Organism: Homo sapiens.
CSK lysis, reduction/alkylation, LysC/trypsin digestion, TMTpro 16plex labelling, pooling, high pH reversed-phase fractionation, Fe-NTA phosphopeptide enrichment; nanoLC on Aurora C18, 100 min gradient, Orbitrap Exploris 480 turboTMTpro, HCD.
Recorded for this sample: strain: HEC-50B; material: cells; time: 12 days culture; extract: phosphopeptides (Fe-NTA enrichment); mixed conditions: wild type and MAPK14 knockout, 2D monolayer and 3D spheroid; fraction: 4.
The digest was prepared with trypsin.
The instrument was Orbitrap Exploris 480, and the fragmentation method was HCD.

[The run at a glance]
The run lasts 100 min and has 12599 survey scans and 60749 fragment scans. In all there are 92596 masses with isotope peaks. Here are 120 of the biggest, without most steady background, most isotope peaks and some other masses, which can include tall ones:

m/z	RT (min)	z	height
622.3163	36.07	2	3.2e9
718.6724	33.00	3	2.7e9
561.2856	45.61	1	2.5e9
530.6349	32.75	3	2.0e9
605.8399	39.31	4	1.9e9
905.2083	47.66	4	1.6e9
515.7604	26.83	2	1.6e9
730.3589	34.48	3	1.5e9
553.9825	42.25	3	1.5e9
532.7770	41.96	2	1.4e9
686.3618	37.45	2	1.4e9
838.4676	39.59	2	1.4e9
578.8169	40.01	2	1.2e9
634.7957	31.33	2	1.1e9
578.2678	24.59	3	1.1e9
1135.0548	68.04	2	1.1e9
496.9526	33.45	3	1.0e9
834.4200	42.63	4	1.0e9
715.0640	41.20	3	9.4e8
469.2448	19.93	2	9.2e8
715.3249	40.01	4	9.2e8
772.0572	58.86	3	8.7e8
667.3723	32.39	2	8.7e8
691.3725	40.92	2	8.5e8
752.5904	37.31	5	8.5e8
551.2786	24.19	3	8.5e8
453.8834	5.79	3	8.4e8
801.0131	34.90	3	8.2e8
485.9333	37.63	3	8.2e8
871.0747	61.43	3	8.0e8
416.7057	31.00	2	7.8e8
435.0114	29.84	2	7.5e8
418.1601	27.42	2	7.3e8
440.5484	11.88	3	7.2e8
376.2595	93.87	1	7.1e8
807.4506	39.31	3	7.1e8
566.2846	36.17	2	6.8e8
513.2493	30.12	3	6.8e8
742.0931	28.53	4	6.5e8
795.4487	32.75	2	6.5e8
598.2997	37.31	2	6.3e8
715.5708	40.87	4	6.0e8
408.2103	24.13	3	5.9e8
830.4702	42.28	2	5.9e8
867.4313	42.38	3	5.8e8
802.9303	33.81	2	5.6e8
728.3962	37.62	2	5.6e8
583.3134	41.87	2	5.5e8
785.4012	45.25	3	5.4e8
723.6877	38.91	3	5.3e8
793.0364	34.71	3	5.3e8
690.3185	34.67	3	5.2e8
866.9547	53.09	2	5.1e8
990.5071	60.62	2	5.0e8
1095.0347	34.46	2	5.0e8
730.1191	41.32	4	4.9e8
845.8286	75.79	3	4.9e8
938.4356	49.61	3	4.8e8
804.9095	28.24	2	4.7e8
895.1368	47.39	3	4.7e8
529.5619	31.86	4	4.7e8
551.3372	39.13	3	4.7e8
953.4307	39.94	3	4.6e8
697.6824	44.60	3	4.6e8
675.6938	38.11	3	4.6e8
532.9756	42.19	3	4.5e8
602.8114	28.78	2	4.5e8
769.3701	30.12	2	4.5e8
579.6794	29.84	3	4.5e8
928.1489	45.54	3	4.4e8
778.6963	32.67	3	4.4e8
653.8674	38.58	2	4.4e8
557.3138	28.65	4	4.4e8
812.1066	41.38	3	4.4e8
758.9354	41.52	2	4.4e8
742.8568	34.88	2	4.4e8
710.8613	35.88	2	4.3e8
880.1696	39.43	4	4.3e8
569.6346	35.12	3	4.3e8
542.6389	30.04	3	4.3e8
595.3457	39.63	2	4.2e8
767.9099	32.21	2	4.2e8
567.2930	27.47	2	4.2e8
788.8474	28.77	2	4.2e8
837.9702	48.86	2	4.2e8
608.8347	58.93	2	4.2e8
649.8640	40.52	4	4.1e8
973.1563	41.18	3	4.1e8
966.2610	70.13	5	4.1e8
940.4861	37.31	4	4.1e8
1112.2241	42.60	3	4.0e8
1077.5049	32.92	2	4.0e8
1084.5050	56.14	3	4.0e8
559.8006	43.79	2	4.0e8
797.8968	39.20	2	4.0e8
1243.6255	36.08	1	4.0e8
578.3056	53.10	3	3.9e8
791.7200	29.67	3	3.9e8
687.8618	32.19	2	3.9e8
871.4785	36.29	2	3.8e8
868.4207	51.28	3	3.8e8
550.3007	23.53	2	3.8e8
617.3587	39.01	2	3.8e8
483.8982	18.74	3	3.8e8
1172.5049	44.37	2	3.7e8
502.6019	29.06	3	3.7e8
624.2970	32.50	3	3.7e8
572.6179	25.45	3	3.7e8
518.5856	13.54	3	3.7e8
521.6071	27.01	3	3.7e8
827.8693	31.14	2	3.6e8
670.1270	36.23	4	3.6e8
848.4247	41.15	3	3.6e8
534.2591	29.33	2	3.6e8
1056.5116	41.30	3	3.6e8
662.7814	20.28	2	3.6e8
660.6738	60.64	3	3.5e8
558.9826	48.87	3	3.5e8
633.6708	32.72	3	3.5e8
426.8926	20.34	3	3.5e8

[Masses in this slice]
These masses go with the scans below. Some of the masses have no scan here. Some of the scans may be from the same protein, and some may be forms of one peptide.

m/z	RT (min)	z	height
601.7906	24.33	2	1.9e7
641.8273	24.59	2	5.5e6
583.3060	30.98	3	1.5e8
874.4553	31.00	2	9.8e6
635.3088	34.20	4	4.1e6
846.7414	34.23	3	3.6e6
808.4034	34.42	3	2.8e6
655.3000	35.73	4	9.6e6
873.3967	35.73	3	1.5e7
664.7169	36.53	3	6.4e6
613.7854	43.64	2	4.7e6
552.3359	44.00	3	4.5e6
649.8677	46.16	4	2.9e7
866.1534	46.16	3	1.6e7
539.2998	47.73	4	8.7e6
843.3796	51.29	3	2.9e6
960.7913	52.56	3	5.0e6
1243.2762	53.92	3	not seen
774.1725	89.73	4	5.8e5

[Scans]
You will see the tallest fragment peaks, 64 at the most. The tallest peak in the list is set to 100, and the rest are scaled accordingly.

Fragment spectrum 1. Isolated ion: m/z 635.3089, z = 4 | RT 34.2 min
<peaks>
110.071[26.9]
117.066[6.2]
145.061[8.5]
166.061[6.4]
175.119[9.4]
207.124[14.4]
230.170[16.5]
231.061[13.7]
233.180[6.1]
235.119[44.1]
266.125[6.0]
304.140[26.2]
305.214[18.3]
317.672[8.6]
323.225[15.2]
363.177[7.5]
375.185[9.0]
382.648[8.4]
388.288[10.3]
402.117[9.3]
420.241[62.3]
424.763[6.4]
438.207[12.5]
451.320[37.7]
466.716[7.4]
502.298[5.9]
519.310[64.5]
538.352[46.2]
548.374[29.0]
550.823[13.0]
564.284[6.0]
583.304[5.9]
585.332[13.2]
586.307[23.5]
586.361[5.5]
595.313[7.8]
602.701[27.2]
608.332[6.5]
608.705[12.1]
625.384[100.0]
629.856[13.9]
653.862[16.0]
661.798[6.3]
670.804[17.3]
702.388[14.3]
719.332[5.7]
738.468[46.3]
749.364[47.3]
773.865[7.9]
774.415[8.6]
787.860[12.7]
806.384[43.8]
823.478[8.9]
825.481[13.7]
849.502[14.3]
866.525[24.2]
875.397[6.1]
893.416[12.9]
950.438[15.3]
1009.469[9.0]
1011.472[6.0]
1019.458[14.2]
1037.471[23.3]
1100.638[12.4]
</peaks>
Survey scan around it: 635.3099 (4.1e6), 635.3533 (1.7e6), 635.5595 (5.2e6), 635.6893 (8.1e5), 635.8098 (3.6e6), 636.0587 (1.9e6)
Identified fragments:
625.38	y3
519.31	b2
420.24	b1
749.36	b4
738.47	y4
538.35	y2
235.12	int. PH
806.38	b5
451.32	y1
110.07	imm H
866.53	y5
1037.47	b8
305.21	cleaved tag
670.80	b11-H3PO4²⁺
653.86	y9-H3PO4²⁺
950.44	b7
207.12	int. PH-CO
702.39	y10-H3PO4²⁺
849.50	y5-NH3
1019.46	b8-H2O
231.06	int. DD
585.33	y8-H3PO4²⁺
550.82	y7²⁺
893.42	b6
787.86	b13-H3PO4²⁺
1100.64	y7
402.12	int. PHS[+79.9663]
1009.47	a8
774.42	y12-H3PO4²⁺
145.06	int. GS
363.18	int. PHQ
424.76	y5-H2O²⁺
117.07	int. GS-CO
266.13	int. HQ
502.30	y6²⁺
719.33	b12-H3PO4²⁺
Rank 1: [+304.2071]-DVDDGSGSPHS[+79.9663]PHQLSSK[+304.2071], 0.99
Source protein: Serine/threonine-protein kinase WNK1 (WNK1, Q9H4A3)

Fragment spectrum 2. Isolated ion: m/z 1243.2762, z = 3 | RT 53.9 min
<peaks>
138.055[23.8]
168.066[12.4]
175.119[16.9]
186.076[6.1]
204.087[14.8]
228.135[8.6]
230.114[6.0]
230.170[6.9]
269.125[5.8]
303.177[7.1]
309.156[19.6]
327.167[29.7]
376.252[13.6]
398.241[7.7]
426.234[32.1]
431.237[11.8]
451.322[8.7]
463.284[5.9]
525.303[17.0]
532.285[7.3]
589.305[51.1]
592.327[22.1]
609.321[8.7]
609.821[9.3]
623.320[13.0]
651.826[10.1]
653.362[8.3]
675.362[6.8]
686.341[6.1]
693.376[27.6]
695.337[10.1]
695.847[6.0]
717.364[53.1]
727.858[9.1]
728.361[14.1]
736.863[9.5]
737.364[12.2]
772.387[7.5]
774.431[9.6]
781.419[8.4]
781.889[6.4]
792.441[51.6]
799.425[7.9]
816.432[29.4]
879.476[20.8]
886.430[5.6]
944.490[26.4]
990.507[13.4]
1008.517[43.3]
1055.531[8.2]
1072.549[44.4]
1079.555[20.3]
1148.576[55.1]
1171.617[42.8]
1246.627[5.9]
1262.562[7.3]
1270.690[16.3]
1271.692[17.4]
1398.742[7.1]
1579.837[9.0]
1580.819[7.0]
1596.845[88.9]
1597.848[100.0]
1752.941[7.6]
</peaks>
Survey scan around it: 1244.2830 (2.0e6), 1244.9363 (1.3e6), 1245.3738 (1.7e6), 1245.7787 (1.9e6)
Identified fragments:
1597.85	y14 13C
1596.85	y14
1148.58	b9-H3PO4
717.36	y6
792.44	b5
589.31	y5
1072.55	y9
1008.52	b7
1171.62	y10
426.23	int. VPTQ
327.17	int. PTQ
816.43	y7
693.38	b4
944.49	y8
592.33	b3
879.48	b6
1079.56	b8
309.16	int. PTQ-H2O
1271.69	y11 13C
525.30	int. PTQVV
175.12	y1
1270.69	y11
376.25	b1
990.51	b7-H2O
431.24	y3
774.43	b5-H2O
228.14	int. QV
653.36	int. PTQVVQ
1055.53	y9-NH3
1752.94	y16
532.29	y4
303.18	y2
1398.74	y12
675.36	b4-H2O
230.11	int. QT
463.28	b2
Rank 1: [+304.2071]-ASETVSEAS[+79.9663]PGSTASQTGVPTQVVQQVQGTQQR, 0.99
Source protein: MHC class II regulatory factor RFX1 (RFX1, P22670)

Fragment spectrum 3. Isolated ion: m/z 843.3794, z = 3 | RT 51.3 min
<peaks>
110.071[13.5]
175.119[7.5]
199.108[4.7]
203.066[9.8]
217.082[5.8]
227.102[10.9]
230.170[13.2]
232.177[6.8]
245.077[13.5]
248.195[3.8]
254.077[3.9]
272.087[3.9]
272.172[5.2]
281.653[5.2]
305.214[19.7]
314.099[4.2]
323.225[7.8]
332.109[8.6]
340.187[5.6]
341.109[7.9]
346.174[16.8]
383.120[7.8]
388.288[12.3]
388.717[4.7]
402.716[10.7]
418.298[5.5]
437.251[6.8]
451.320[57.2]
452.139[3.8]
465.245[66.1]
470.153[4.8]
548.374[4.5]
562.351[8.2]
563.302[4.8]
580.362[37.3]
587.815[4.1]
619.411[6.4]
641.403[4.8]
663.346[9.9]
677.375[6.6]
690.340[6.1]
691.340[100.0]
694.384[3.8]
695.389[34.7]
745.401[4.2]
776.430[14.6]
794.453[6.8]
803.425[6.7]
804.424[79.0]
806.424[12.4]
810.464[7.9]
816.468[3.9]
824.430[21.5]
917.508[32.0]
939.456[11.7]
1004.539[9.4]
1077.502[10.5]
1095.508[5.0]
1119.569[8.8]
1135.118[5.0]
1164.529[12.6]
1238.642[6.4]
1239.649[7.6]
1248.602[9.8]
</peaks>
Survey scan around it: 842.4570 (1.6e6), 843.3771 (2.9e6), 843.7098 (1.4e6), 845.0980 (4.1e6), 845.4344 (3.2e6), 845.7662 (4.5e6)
Identified fragments:
691.34	b3
804.42	b4
465.25	b1
451.32	y1
580.36	y2
695.39	y3
917.51	b5
824.43	y4
305.21	cleaved tag
776.43	a4
245.08	int. DE
806.42	y4-H2O
939.46	y5
227.10	int. PE
663.35	a3
1248.60	b8
203.07	int. SD
1004.54	b6
1119.57	b7
332.11	int. SDE
562.35	y2-H2O
437.25	a1
677.38	y3-H2O
217.08	int. ES
340.19	int. PEI
1095.51	y7-H3PO4
199.11	int. PE-CO
314.10	int. SDE-H2O
Rank 1: [+304.2071]-C[+57.0215]PEILSDESSS[+79.9663]DEDEK[+304.2071], 0.50 / [+304.2071]-C[+57.0215]PEILSDESS[+79.9663]SDEDEK[+304.2071], 0.35 / [+304.2071]-C[+57.0215]PEILSDES[+79.9663]SSDEDEK[+304.2071], 0.15
Same sequence; the site is what is uncertain.
Source protein: Protein DEK (DEK, P35659)

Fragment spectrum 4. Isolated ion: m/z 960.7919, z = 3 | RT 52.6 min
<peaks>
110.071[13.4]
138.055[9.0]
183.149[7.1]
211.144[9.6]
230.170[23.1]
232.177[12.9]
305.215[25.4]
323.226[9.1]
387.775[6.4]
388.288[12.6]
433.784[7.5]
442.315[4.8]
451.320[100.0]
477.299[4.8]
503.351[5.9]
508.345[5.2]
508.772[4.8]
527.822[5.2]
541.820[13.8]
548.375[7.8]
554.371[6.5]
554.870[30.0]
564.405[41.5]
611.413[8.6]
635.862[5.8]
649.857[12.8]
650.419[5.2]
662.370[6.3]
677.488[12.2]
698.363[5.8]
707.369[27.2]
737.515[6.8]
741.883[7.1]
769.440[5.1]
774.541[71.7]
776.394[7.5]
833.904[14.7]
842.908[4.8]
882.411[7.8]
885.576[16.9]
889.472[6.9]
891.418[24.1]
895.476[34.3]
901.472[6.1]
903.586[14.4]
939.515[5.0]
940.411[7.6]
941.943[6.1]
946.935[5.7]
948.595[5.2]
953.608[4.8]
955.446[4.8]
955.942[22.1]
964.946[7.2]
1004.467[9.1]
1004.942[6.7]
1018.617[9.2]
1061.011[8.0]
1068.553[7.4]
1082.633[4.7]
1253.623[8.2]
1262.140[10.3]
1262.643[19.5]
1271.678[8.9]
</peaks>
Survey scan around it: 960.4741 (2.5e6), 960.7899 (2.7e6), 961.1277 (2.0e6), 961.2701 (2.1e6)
Identified fragments:
451.32	y1
774.54	y4
564.41	y2
707.37	b7²⁺
305.22	cleaved tag
885.58	y5-H2O
903.59	y5
541.82	b4²⁺
649.86	b6²⁺
677.49	y3
211.14	int. PL
1018.62	y6
940.41	b11-H3PO4²⁺
433.78	b2²⁺
183.15	int. PL-CO
741.88	b8-H3PO4²⁺
737.52	b1
387.78	y4²⁺
698.36	b7-H2O²⁺
477.30	b3²⁺
1082.63	b4
Rank 1: [+304.2071]-K[+304.2071]ESESEDS[+79.9663]S[+79.9663]DDEPLIK[+304.2071], 0.95
Source protein: Protein DEK (DEK, P35659)

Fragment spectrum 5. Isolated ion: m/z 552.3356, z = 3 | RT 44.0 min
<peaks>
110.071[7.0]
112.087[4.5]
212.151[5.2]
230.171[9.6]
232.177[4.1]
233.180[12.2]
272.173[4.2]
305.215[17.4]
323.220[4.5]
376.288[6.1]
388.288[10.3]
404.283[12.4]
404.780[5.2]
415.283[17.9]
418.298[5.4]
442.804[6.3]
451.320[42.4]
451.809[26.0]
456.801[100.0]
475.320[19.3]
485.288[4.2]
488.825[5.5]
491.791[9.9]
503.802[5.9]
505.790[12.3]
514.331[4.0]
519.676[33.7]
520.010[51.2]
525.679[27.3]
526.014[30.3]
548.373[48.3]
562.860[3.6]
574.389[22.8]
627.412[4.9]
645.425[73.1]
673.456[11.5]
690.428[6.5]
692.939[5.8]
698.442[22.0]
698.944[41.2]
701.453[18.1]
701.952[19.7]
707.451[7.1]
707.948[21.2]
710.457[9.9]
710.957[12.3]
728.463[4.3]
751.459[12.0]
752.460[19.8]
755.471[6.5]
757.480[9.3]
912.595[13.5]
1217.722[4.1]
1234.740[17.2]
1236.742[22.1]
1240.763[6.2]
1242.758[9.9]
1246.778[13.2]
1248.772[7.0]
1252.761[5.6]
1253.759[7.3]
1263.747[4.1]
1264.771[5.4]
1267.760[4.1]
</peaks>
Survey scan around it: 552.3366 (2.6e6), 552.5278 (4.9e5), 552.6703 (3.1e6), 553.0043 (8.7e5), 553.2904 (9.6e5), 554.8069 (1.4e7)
Identified fragments:
456.80	b6-H3PO4²⁺
645.43	y3
520.01	parent-H3PO4³⁺ 13C
548.37	y2
451.32	y1
519.68	parent-H3PO4³⁺
574.39	b3
475.32	b2
415.28	b5²⁺
305.22	cleaved tag
912.60	b6-H3PO4
404.28	b1
505.79	b6²⁺
673.46	b4
376.29	a1
627.41	y3-H2O
112.09	imm R-NH3
323.22	y3²⁺
728.46	y4-H3PO4
Rank 1: [+304.2071]-VAVVRT[+79.9663]PPK[+304.2071], 0.99
Source protein: Microtubule-associated protein tau (MAPT, P10636)

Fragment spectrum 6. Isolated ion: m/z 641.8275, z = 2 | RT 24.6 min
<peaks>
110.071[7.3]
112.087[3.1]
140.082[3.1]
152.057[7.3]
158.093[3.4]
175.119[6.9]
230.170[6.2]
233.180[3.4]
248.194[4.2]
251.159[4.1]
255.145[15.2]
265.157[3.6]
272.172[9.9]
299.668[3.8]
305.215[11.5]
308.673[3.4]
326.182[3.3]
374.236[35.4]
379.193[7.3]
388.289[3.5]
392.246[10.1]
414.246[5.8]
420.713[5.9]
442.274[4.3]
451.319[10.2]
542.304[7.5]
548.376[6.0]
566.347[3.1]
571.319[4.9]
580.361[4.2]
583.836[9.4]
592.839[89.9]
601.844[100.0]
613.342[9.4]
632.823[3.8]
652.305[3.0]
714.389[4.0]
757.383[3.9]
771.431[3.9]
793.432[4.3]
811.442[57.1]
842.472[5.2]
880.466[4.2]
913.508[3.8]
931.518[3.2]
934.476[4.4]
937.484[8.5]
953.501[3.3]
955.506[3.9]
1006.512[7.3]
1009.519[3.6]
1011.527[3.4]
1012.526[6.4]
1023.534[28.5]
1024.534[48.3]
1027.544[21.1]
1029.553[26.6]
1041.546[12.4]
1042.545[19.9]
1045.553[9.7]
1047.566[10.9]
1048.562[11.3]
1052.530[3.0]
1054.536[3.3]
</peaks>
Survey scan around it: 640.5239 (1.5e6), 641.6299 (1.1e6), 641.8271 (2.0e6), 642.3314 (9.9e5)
Identified fragments:
592.84	parent-H3PO4²⁺
811.44	y8
255.15	y2-NH3
305.22	cleaved tag
272.17	y2
613.34	y6
542.30	y5
175.12	y1
414.25	y4
842.47	b6-H3PO4
793.43	y8-H2O
714.39	y7
771.43	b5-H3PO4
632.82	parent-H2O²⁺
913.51	b7-H3PO4
158.09	y1-NH3
326.18	y3-NH3
112.09	imm R-NH3
652.31	b3-H2O
Rank 1: [+304.2071]-S[+79.9663]PTAQAAPR, 0.99
Source protein: Isoform 2 of KH domain-containing RNA-binding protein QKI (QKI, Q96PU8-3) (or a close relative)

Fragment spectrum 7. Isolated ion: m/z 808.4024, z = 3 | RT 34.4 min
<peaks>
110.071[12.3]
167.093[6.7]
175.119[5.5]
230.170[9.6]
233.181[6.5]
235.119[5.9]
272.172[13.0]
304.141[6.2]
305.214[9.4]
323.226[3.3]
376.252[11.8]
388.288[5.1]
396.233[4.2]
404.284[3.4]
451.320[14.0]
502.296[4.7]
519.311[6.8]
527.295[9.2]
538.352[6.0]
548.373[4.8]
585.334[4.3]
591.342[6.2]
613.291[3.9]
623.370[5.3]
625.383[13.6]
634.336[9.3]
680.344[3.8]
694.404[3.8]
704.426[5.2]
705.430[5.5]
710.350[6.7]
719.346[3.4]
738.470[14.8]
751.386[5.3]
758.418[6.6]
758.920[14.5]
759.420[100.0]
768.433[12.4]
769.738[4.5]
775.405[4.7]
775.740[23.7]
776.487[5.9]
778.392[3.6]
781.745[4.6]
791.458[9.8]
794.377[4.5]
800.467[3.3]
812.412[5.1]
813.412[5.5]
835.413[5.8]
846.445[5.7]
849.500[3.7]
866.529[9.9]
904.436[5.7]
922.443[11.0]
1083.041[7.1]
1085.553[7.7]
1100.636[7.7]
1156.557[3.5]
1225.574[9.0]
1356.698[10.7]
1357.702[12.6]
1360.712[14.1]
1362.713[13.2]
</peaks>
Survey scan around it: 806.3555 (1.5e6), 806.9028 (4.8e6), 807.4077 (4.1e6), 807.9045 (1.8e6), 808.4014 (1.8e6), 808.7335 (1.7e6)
Against scan 1, this peptide measures about 115.02 Da lighter. The peaks in common include that scan's y1, y2, y3, y4, y5, y6²⁺ and y7. Moved by the same mass: that scan's b2 to 404.28 (b1 here), b4 to 634.34 (b3 here), b6 to 778.39 (b5 here), b7 to 835.41 (b6 here), b8 to 922.44 (b7 here).
Identified fragments:
775.74	parent-H3PO4³⁺
738.47	y4
451.32	y1
625.38	y3
110.07	imm H
922.44	b7
866.53	y5
305.21	cleaved tag
634.34	b3
1225.57	b10-H3PO4
1100.64	y7
519.31	b2
538.35	y2
835.41	b6
904.44	b7-H2O
846.45	y14-H3PO4²⁺
751.39	y10²⁺
502.30	y6²⁺
794.38	b13-H3PO4²⁺
585.33	y8-H3PO4²⁺
613.29	b10-H3PO4²⁺
849.50	y5-NH3
778.39	b5
1156.56	b9
404.28	b1
Rank 1: [+304.2071]-VDDGSGSPHS[+79.9663]PHQLSSK[+304.2071], 0.99
Source protein: Serine/threonine-protein kinase WNK1 (WNK1, Q9H4A3)

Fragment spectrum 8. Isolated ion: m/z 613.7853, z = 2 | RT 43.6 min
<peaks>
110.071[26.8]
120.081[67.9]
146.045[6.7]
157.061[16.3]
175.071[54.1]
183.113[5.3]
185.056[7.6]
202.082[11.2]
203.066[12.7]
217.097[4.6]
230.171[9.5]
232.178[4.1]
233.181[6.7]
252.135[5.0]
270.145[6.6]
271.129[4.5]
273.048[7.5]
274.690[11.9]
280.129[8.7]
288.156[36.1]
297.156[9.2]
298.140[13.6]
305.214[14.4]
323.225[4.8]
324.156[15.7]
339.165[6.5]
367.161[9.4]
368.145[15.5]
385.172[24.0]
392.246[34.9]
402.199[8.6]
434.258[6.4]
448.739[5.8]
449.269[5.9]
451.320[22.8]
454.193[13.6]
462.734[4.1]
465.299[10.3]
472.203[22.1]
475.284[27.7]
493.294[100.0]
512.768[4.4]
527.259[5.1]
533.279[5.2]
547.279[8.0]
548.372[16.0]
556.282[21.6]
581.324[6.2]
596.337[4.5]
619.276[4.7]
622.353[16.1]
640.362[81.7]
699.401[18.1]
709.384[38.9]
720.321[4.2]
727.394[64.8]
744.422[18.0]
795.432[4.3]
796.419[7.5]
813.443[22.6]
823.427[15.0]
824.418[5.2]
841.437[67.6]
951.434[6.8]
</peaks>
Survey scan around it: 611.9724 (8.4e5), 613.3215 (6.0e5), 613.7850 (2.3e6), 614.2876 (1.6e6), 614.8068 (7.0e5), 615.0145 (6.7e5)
Identified fragments:
493.29	b2
640.36	b3
120.08	imm F
841.44	b5
727.39	b4
175.07	y2-H3PO4
709.38	b4-H2O
288.16	y3-H3PO4
392.25	b1
475.28	b2-H2O
813.44	a5
699.40	a4
622.35	b3-H2O
823.43	b5-H2O
305.21	cleaved tag
202.08	int. SN
465.30	a2
402.20	y4-H3PO4
273.05	y2
824.42	b5-NH3
Rank 1: [+304.2071]-STFSNLS[+79.9663]S, 0.80 / [+304.2071]-STFSNLSS[+79.9663], 0.15
Same sequence; the site is what is uncertain.
Source protein: Serine-rich and transmembrane domain-containing protein 1 (SERTM1, A2A2V5)

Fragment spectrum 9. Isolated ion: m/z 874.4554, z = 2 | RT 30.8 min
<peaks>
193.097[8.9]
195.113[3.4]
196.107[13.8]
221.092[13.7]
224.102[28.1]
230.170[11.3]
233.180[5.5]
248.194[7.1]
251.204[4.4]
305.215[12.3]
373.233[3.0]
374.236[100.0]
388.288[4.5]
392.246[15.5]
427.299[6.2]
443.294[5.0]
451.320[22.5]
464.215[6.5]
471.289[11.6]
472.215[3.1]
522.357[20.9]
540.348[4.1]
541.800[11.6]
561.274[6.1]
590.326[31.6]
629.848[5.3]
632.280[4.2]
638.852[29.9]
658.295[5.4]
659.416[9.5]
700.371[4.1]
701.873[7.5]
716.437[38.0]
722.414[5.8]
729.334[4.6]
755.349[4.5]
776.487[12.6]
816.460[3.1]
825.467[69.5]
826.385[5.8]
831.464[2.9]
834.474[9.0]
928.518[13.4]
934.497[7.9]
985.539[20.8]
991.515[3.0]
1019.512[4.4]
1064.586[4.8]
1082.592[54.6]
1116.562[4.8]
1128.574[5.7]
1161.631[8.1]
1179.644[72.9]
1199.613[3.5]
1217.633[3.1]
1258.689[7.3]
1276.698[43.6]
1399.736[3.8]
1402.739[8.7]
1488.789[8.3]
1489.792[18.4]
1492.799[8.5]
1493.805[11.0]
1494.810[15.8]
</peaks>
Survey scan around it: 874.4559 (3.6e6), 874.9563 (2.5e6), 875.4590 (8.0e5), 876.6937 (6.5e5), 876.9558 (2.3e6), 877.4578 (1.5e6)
Identified fragments:
1179.64	y9
825.47	parent-H3PO4²⁺
1082.59	y8
1276.70	y10
716.44	y4
590.33	y9²⁺
638.85	y10²⁺
451.32	y1
522.36	y2
985.54	y7
928.52	y6
305.22	cleaved tag
541.80	y8²⁺
471.29	b2-H3PO4
659.42	y3
1161.63	y9-H2O
934.50	b7-H3PO4
1258.69	y10-H2O
464.22	int. PPGPD
722.41	b5-H3PO4
1128.57	b9-H3PO4
629.85	y10-H2O²⁺
1064.59	y8-H2O
1199.61	b10-H3PO4
195.11	int. PP
472.22	b1
991.52	b8-H3PO4
831.46	y5
Rank 1: [+304.2071]-S[+79.9663]PPPGPDGHAK[+304.2071], 0.99
Source protein: tRNA (guanine-N(7)-)-methyltransferase non-catalytic subunit WDR4 (WDR4, P57081)

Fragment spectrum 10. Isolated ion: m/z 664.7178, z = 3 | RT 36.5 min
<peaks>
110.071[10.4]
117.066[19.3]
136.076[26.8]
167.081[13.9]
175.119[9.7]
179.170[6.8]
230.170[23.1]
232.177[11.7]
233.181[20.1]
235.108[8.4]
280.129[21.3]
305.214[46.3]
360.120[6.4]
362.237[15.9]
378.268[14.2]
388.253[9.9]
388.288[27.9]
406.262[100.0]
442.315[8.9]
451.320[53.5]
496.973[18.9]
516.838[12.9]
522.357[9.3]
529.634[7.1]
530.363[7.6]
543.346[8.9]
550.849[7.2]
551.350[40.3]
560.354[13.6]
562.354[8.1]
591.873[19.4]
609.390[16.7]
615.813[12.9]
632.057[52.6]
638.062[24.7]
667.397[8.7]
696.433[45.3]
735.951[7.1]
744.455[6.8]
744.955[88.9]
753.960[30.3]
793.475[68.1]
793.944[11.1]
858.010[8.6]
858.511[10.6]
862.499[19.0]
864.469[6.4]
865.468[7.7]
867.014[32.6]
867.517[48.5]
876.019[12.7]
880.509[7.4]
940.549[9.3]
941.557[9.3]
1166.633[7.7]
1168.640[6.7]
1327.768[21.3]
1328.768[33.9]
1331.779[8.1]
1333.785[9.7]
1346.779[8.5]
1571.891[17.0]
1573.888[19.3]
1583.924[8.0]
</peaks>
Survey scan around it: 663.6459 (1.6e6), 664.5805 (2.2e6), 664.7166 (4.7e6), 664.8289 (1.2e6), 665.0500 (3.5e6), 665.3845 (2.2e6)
Identified fragments:
406.26	b1
744.96	y9-H3PO4²⁺
793.48	y5
451.32	y1
632.06	parent-H3PO4³⁺
305.21	cleaved tag
551.35	b5-H3PO4²⁺
862.50	y6-H3PO4
609.39	y3
378.27	a1
516.84	b4²⁺
793.94	y9²⁺
522.36	y2
530.36	int. PK[+304.2071]
529.63	y9³⁺
Rank 1: [+304.2071]-TPPK[+304.2071]S[+79.9663]PSSAK[+304.2071], 0.99
Source protein: Microtubule-associated protein tau (MAPT, P10636)

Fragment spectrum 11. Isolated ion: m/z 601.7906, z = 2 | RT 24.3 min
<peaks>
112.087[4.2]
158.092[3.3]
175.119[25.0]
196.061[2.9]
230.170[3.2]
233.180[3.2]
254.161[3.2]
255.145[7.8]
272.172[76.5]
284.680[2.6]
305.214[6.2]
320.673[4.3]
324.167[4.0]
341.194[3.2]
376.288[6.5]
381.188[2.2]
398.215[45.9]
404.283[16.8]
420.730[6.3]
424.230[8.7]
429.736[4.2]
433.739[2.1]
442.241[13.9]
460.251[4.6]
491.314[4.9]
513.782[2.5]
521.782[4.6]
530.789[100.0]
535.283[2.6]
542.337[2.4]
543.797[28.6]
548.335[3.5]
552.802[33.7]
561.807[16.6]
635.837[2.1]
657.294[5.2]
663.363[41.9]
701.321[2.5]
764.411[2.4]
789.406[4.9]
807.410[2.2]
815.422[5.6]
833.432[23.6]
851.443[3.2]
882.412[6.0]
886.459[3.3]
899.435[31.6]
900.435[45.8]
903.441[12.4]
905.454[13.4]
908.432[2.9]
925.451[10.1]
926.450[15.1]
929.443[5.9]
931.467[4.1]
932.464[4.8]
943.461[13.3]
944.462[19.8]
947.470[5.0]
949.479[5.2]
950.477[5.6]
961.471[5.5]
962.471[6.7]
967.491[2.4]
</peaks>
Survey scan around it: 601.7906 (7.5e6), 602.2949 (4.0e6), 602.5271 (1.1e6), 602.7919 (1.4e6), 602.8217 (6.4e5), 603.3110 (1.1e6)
Identified fragments:
272.17	y2
663.36	b4
552.80	parent-H3PO4²⁺
175.12	y1
833.43	b6-H3PO4
404.28	b1
442.24	y4-H3PO4
255.15	y2-NH3
376.29	a1
305.21	cleaved tag
491.31	b2
112.09	imm R-NH3
548.34	b3
158.09	y1-NH3
341.19	y3-H3PO4
254.16	y2-H2O
701.32	y7-H3PO4
764.41	b5
Rank 1: [+304.2071]-VSGDTS[+79.9663]PR, 0.99
Source protein: Microtubule-associated protein tau (MAPT, P10636)

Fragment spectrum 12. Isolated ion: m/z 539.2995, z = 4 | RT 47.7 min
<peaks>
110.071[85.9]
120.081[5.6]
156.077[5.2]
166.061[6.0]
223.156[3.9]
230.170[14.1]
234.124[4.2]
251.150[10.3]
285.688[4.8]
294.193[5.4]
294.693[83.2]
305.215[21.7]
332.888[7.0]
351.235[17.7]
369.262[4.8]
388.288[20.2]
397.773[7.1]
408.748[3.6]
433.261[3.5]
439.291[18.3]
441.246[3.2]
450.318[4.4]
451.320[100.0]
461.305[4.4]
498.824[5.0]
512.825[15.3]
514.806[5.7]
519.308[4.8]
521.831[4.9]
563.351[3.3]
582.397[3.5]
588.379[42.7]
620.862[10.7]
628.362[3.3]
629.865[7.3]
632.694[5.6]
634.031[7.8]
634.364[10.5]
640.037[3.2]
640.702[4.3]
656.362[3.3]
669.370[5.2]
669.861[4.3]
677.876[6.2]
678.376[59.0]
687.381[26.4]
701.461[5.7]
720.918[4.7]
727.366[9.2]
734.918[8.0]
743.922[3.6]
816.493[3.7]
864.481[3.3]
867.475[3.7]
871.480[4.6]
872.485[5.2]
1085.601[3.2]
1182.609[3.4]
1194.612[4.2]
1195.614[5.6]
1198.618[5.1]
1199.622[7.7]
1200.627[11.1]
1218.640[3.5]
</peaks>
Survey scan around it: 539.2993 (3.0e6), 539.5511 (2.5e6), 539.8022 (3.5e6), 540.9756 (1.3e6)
Identified fragments:
451.32	y1
110.07	imm H
294.69	y2²⁺
678.38	b7-H3PO4²⁺
588.38	y2
305.22	cleaved tag
439.29	b3-H3PO4²⁺
351.24	y3²⁺
512.83	b4-H3PO4²⁺
620.86	b6-H3PO4²⁺
251.15	int. LH
727.37	b7²⁺
734.92	b8-H3PO4²⁺
397.77	b2²⁺
514.81	parent-H3PO4⁴⁺
701.46	y3
120.08	imm F
369.26	b1²⁺
223.16	int. LH-CO
816.49	y4
408.75	y4²⁺
563.35	b5-H3PO4²⁺
Rank 1: [+304.2071]-K[+304.2071]GT[+79.9663]FTDDLHK[+304.2071], 0.98
Source protein: Serine/threonine-protein kinase WNK1 (WNK1, Q9H4A3) (or a close relative)

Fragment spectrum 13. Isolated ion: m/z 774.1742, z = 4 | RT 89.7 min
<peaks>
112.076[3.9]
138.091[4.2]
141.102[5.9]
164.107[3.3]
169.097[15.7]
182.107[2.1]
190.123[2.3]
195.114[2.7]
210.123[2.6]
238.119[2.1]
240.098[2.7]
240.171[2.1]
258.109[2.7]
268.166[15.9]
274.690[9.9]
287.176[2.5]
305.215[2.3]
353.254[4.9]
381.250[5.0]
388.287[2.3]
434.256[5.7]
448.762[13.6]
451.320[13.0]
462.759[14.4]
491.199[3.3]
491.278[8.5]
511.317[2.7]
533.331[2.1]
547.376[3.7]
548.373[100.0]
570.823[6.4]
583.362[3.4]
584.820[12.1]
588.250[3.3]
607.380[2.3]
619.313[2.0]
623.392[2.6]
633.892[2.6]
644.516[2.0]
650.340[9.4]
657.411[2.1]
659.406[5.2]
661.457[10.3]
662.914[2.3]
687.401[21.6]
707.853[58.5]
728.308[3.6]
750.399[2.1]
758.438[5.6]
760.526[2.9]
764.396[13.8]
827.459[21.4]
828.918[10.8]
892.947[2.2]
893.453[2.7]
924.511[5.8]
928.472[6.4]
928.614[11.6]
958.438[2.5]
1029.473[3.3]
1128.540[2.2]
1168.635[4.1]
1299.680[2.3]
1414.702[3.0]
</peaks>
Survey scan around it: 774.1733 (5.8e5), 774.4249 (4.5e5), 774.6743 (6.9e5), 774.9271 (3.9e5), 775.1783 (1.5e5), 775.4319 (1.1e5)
Identified fragments:
548.37	y2
687.40	b4
827.46	b6-H3PO4
268.17	int. PVA
169.10	int. PA
451.32	y1
928.61	y6
661.46	y3
274.69	y2²⁺
491.28	b2
141.10	int. PA-CO
924.51	b7-H3PO4
434.26	b1
758.44	b5
659.41	a4
381.25	int. AVLP
491.20	int. PFMD
588.25	int. PPFMD
1414.70	b11-H3PO4
760.53	y4
240.10	int. EQ-H2O
195.11	int. PP
258.11	int. EQ
1299.68	b10-H3PO4
305.22	cleaved tag
Rank 1: [+304.2071]-EGPVAS[+79.9663]PPFMDLEQAVLPAVIPK[+304.2071], 0.99
Source protein: Serine/threonine-protein kinase WNK1 (WNK1, Q9H4A3)

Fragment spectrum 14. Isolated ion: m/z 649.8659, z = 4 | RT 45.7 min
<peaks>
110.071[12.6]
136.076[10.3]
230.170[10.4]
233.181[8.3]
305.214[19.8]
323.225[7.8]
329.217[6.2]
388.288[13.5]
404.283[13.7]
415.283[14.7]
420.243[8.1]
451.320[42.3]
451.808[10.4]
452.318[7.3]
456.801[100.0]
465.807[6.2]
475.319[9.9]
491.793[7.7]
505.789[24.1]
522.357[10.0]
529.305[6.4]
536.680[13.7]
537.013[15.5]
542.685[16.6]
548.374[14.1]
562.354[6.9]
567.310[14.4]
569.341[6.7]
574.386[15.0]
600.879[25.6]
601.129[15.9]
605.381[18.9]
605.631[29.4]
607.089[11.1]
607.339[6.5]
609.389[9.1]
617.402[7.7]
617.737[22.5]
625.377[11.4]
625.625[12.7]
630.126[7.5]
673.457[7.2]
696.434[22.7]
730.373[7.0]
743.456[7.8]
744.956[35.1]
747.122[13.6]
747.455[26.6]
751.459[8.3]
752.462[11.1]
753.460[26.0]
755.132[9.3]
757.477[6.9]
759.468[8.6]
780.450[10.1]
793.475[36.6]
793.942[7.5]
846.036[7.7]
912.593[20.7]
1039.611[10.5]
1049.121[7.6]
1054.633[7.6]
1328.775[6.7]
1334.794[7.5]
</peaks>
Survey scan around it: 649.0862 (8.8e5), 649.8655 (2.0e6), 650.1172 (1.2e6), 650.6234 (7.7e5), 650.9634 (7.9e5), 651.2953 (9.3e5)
Against scan 10, this peptide measures about 604.30 Da heavier. Recurring here: that scan's y1, y2, y3, y5 and y9²⁺.
Identified fragments:
456.80	b6-H3PO4²⁺
451.32	y1
793.48	y5
744.96	y9-H3PO4²⁺
505.79	b6²⁺
912.59	b6-H3PO4
305.21	cleaved tag
574.39	b3
415.28	b5²⁺
404.28	b1
625.63	parent-H3PO4⁴⁺ 13C
625.38	parent-H3PO4⁴⁺
522.36	y2
475.32	b2
609.39	y3
793.94	y9²⁺
673.46	b4
Rank 1: [+304.2071]-VAVVRT[+79.9663]PPK[+304.2071]S[+79.9663]PSSAK[+304.2071], 0.99
Source protein: Microtubule-associated protein tau (MAPT, P10636)

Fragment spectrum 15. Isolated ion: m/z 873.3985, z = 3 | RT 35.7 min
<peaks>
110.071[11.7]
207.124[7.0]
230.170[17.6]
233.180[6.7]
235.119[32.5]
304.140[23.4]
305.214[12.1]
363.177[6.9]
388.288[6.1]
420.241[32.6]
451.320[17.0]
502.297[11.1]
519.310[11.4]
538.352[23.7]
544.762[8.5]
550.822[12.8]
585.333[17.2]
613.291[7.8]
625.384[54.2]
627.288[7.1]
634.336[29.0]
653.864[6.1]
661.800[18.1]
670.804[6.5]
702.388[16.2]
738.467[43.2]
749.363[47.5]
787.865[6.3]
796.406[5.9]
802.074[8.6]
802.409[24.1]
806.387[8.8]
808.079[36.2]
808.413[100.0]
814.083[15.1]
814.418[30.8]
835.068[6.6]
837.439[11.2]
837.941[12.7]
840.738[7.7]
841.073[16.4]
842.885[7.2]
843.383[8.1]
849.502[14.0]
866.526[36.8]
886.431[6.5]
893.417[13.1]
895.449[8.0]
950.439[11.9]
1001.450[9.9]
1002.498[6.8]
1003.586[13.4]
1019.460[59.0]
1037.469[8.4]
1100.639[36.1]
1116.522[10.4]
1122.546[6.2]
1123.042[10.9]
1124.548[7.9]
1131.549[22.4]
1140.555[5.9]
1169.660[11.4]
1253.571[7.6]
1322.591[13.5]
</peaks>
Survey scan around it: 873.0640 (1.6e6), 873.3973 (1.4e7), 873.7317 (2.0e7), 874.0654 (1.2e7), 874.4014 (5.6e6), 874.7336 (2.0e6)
Against scan 1, the neutral mass is about 79.97 Da heavier. The peaks in common include that scan's y1, y2, y3, y4, y5, y6²⁺, y7 and y7²⁺.
Identified fragments:
1019.46	b8-H3PO4
625.38	y3
749.36	b4
738.47	y4
866.53	y5
1100.64	y7
420.24	b1
235.12	int. PH
634.34	b3
538.35	y2
585.33	y8-H3PO4²⁺
451.32	y1
841.07	parent-H3PO4³⁺ 13C
702.39	y10-H3PO4²⁺
849.50	y5-NH3
1003.59	y6
893.42	b6
550.82	y7²⁺
305.21	cleaved tag
950.44	b7
110.07	imm H
519.31	b2
1169.66	y8-H3PO4
502.30	y6²⁺
1116.52	b9-H3PO4
1001.45	y16-H3PO4²⁺
806.39	b5
840.74	parent-H3PO4³⁺
1253.57	b10-H3PO4
627.29	b10-H3PO4²⁺
207.12	int. PH-CO
363.18	int. PHQ
886.43	y14-H3PO4²⁺
653.86	y9-H3PO4²⁺
Rank 1: [+304.2071]-DVDDGSGS[+79.9663]PHS[+79.9663]PHQLSSK[+304.2071], 0.99
Source protein: Serine/threonine-protein kinase WNK1 (WNK1, Q9H4A3)

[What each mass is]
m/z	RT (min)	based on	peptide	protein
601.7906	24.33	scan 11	[+304.2071]-VSGDTS[+79.9663]PR	MAPT
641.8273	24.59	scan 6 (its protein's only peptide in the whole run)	[+304.2071]-S[+79.9663]PTAQAAPR	QKI (or a close relative) (rests on one peptide)
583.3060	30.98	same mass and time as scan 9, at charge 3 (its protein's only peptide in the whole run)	[+304.2071]-S[+79.9663]PPPGPDGHAK[+304.2071]	WDR4 (rests on one peptide)
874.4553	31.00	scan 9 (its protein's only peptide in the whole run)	[+304.2071]-S[+79.9663]PPPGPDGHAK[+304.2071]	WDR4 (rests on one peptide)
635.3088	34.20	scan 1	[+304.2071]-DVDDGSGSPHS[+79.9663]PHQLSSK[+304.2071]	WNK1
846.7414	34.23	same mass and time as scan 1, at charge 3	[+304.2071]-DVDDGSGSPHS[+79.9663]PHQLSSK[+304.2071]	WNK1
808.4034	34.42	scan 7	[+304.2071]-VDDGSGSPHS[+79.9663]PHQLSSK[+304.2071]	WNK1
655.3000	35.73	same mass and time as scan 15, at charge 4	[+304.2071]-DVDDGSGS[+79.9663]PHS[+79.9663]PHQLSSK[+304.2071]	WNK1
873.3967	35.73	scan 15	[+304.2071]-DVDDGSGS[+79.9663]PHS[+79.9663]PHQLSSK[+304.2071]	WNK1
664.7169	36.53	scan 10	[+304.2071]-TPPK[+304.2071]S[+79.9663]PSSAK[+304.2071]	MAPT
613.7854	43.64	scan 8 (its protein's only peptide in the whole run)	[+304.2071]-STFSNLS[+79.9663]S (site uncertain)	SERTM1 (rests on one peptide)
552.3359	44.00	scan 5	[+304.2071]-VAVVRT[+79.9663]PPK[+304.2071]	MAPT
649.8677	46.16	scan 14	[+304.2071]-VAVVRT[+79.9663]PPK[+304.2071]S[+79.9663]PSSAK[+304.2071]	MAPT
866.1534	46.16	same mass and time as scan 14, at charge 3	[+304.2071]-VAVVRT[+79.9663]PPK[+304.2071]S[+79.9663]PSSAK[+304.2071]	MAPT
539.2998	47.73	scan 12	[+304.2071]-K[+304.2071]GT[+79.9663]FTDDLHK[+304.2071]	WNK1 (or a close relative)
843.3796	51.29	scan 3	[+304.2071]-C[+57.0215]PEILSDESSS[+79.9663]DEDEK[+304.2071] (site uncertain)	DEK
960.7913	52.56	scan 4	[+304.2071]-K[+304.2071]ESESEDS[+79.9663]S[+79.9663]DDEPLIK[+304.2071]	DEK
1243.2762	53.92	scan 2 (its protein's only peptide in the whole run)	[+304.2071]-ASETVSEAS[+79.9663]PGSTASQTGVPTQVVQQVQGTQQR	RFX1 (rests on one peptide)
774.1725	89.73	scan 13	[+304.2071]-EGPVAS[+79.9663]PPFMDLEQAVLPAVIPK[+304.2071]	WNK1

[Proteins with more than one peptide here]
- Scans 1, 7, 12, 13 and 15: 4 peptides of Serine/threonine-protein kinase WNK1 (WNK1, Q9H4A3). These scans cover residues 1973-1995, 2022-2039 and 2243-2252 of its 2382 residues. 1 of the peptides could also come from a close relative.
- Scans 3 and 4: 2 peptides of Protein DEK (DEK, P35659). These scans cover residues 222-237 and 299-314 of its 375 residues.
- Scans 5, 10, 11 and 14: 4 peptides of Microtubule-associated protein tau (MAPT, P10636). These scans cover residues 543-557 and 716-723 of its 758 residues.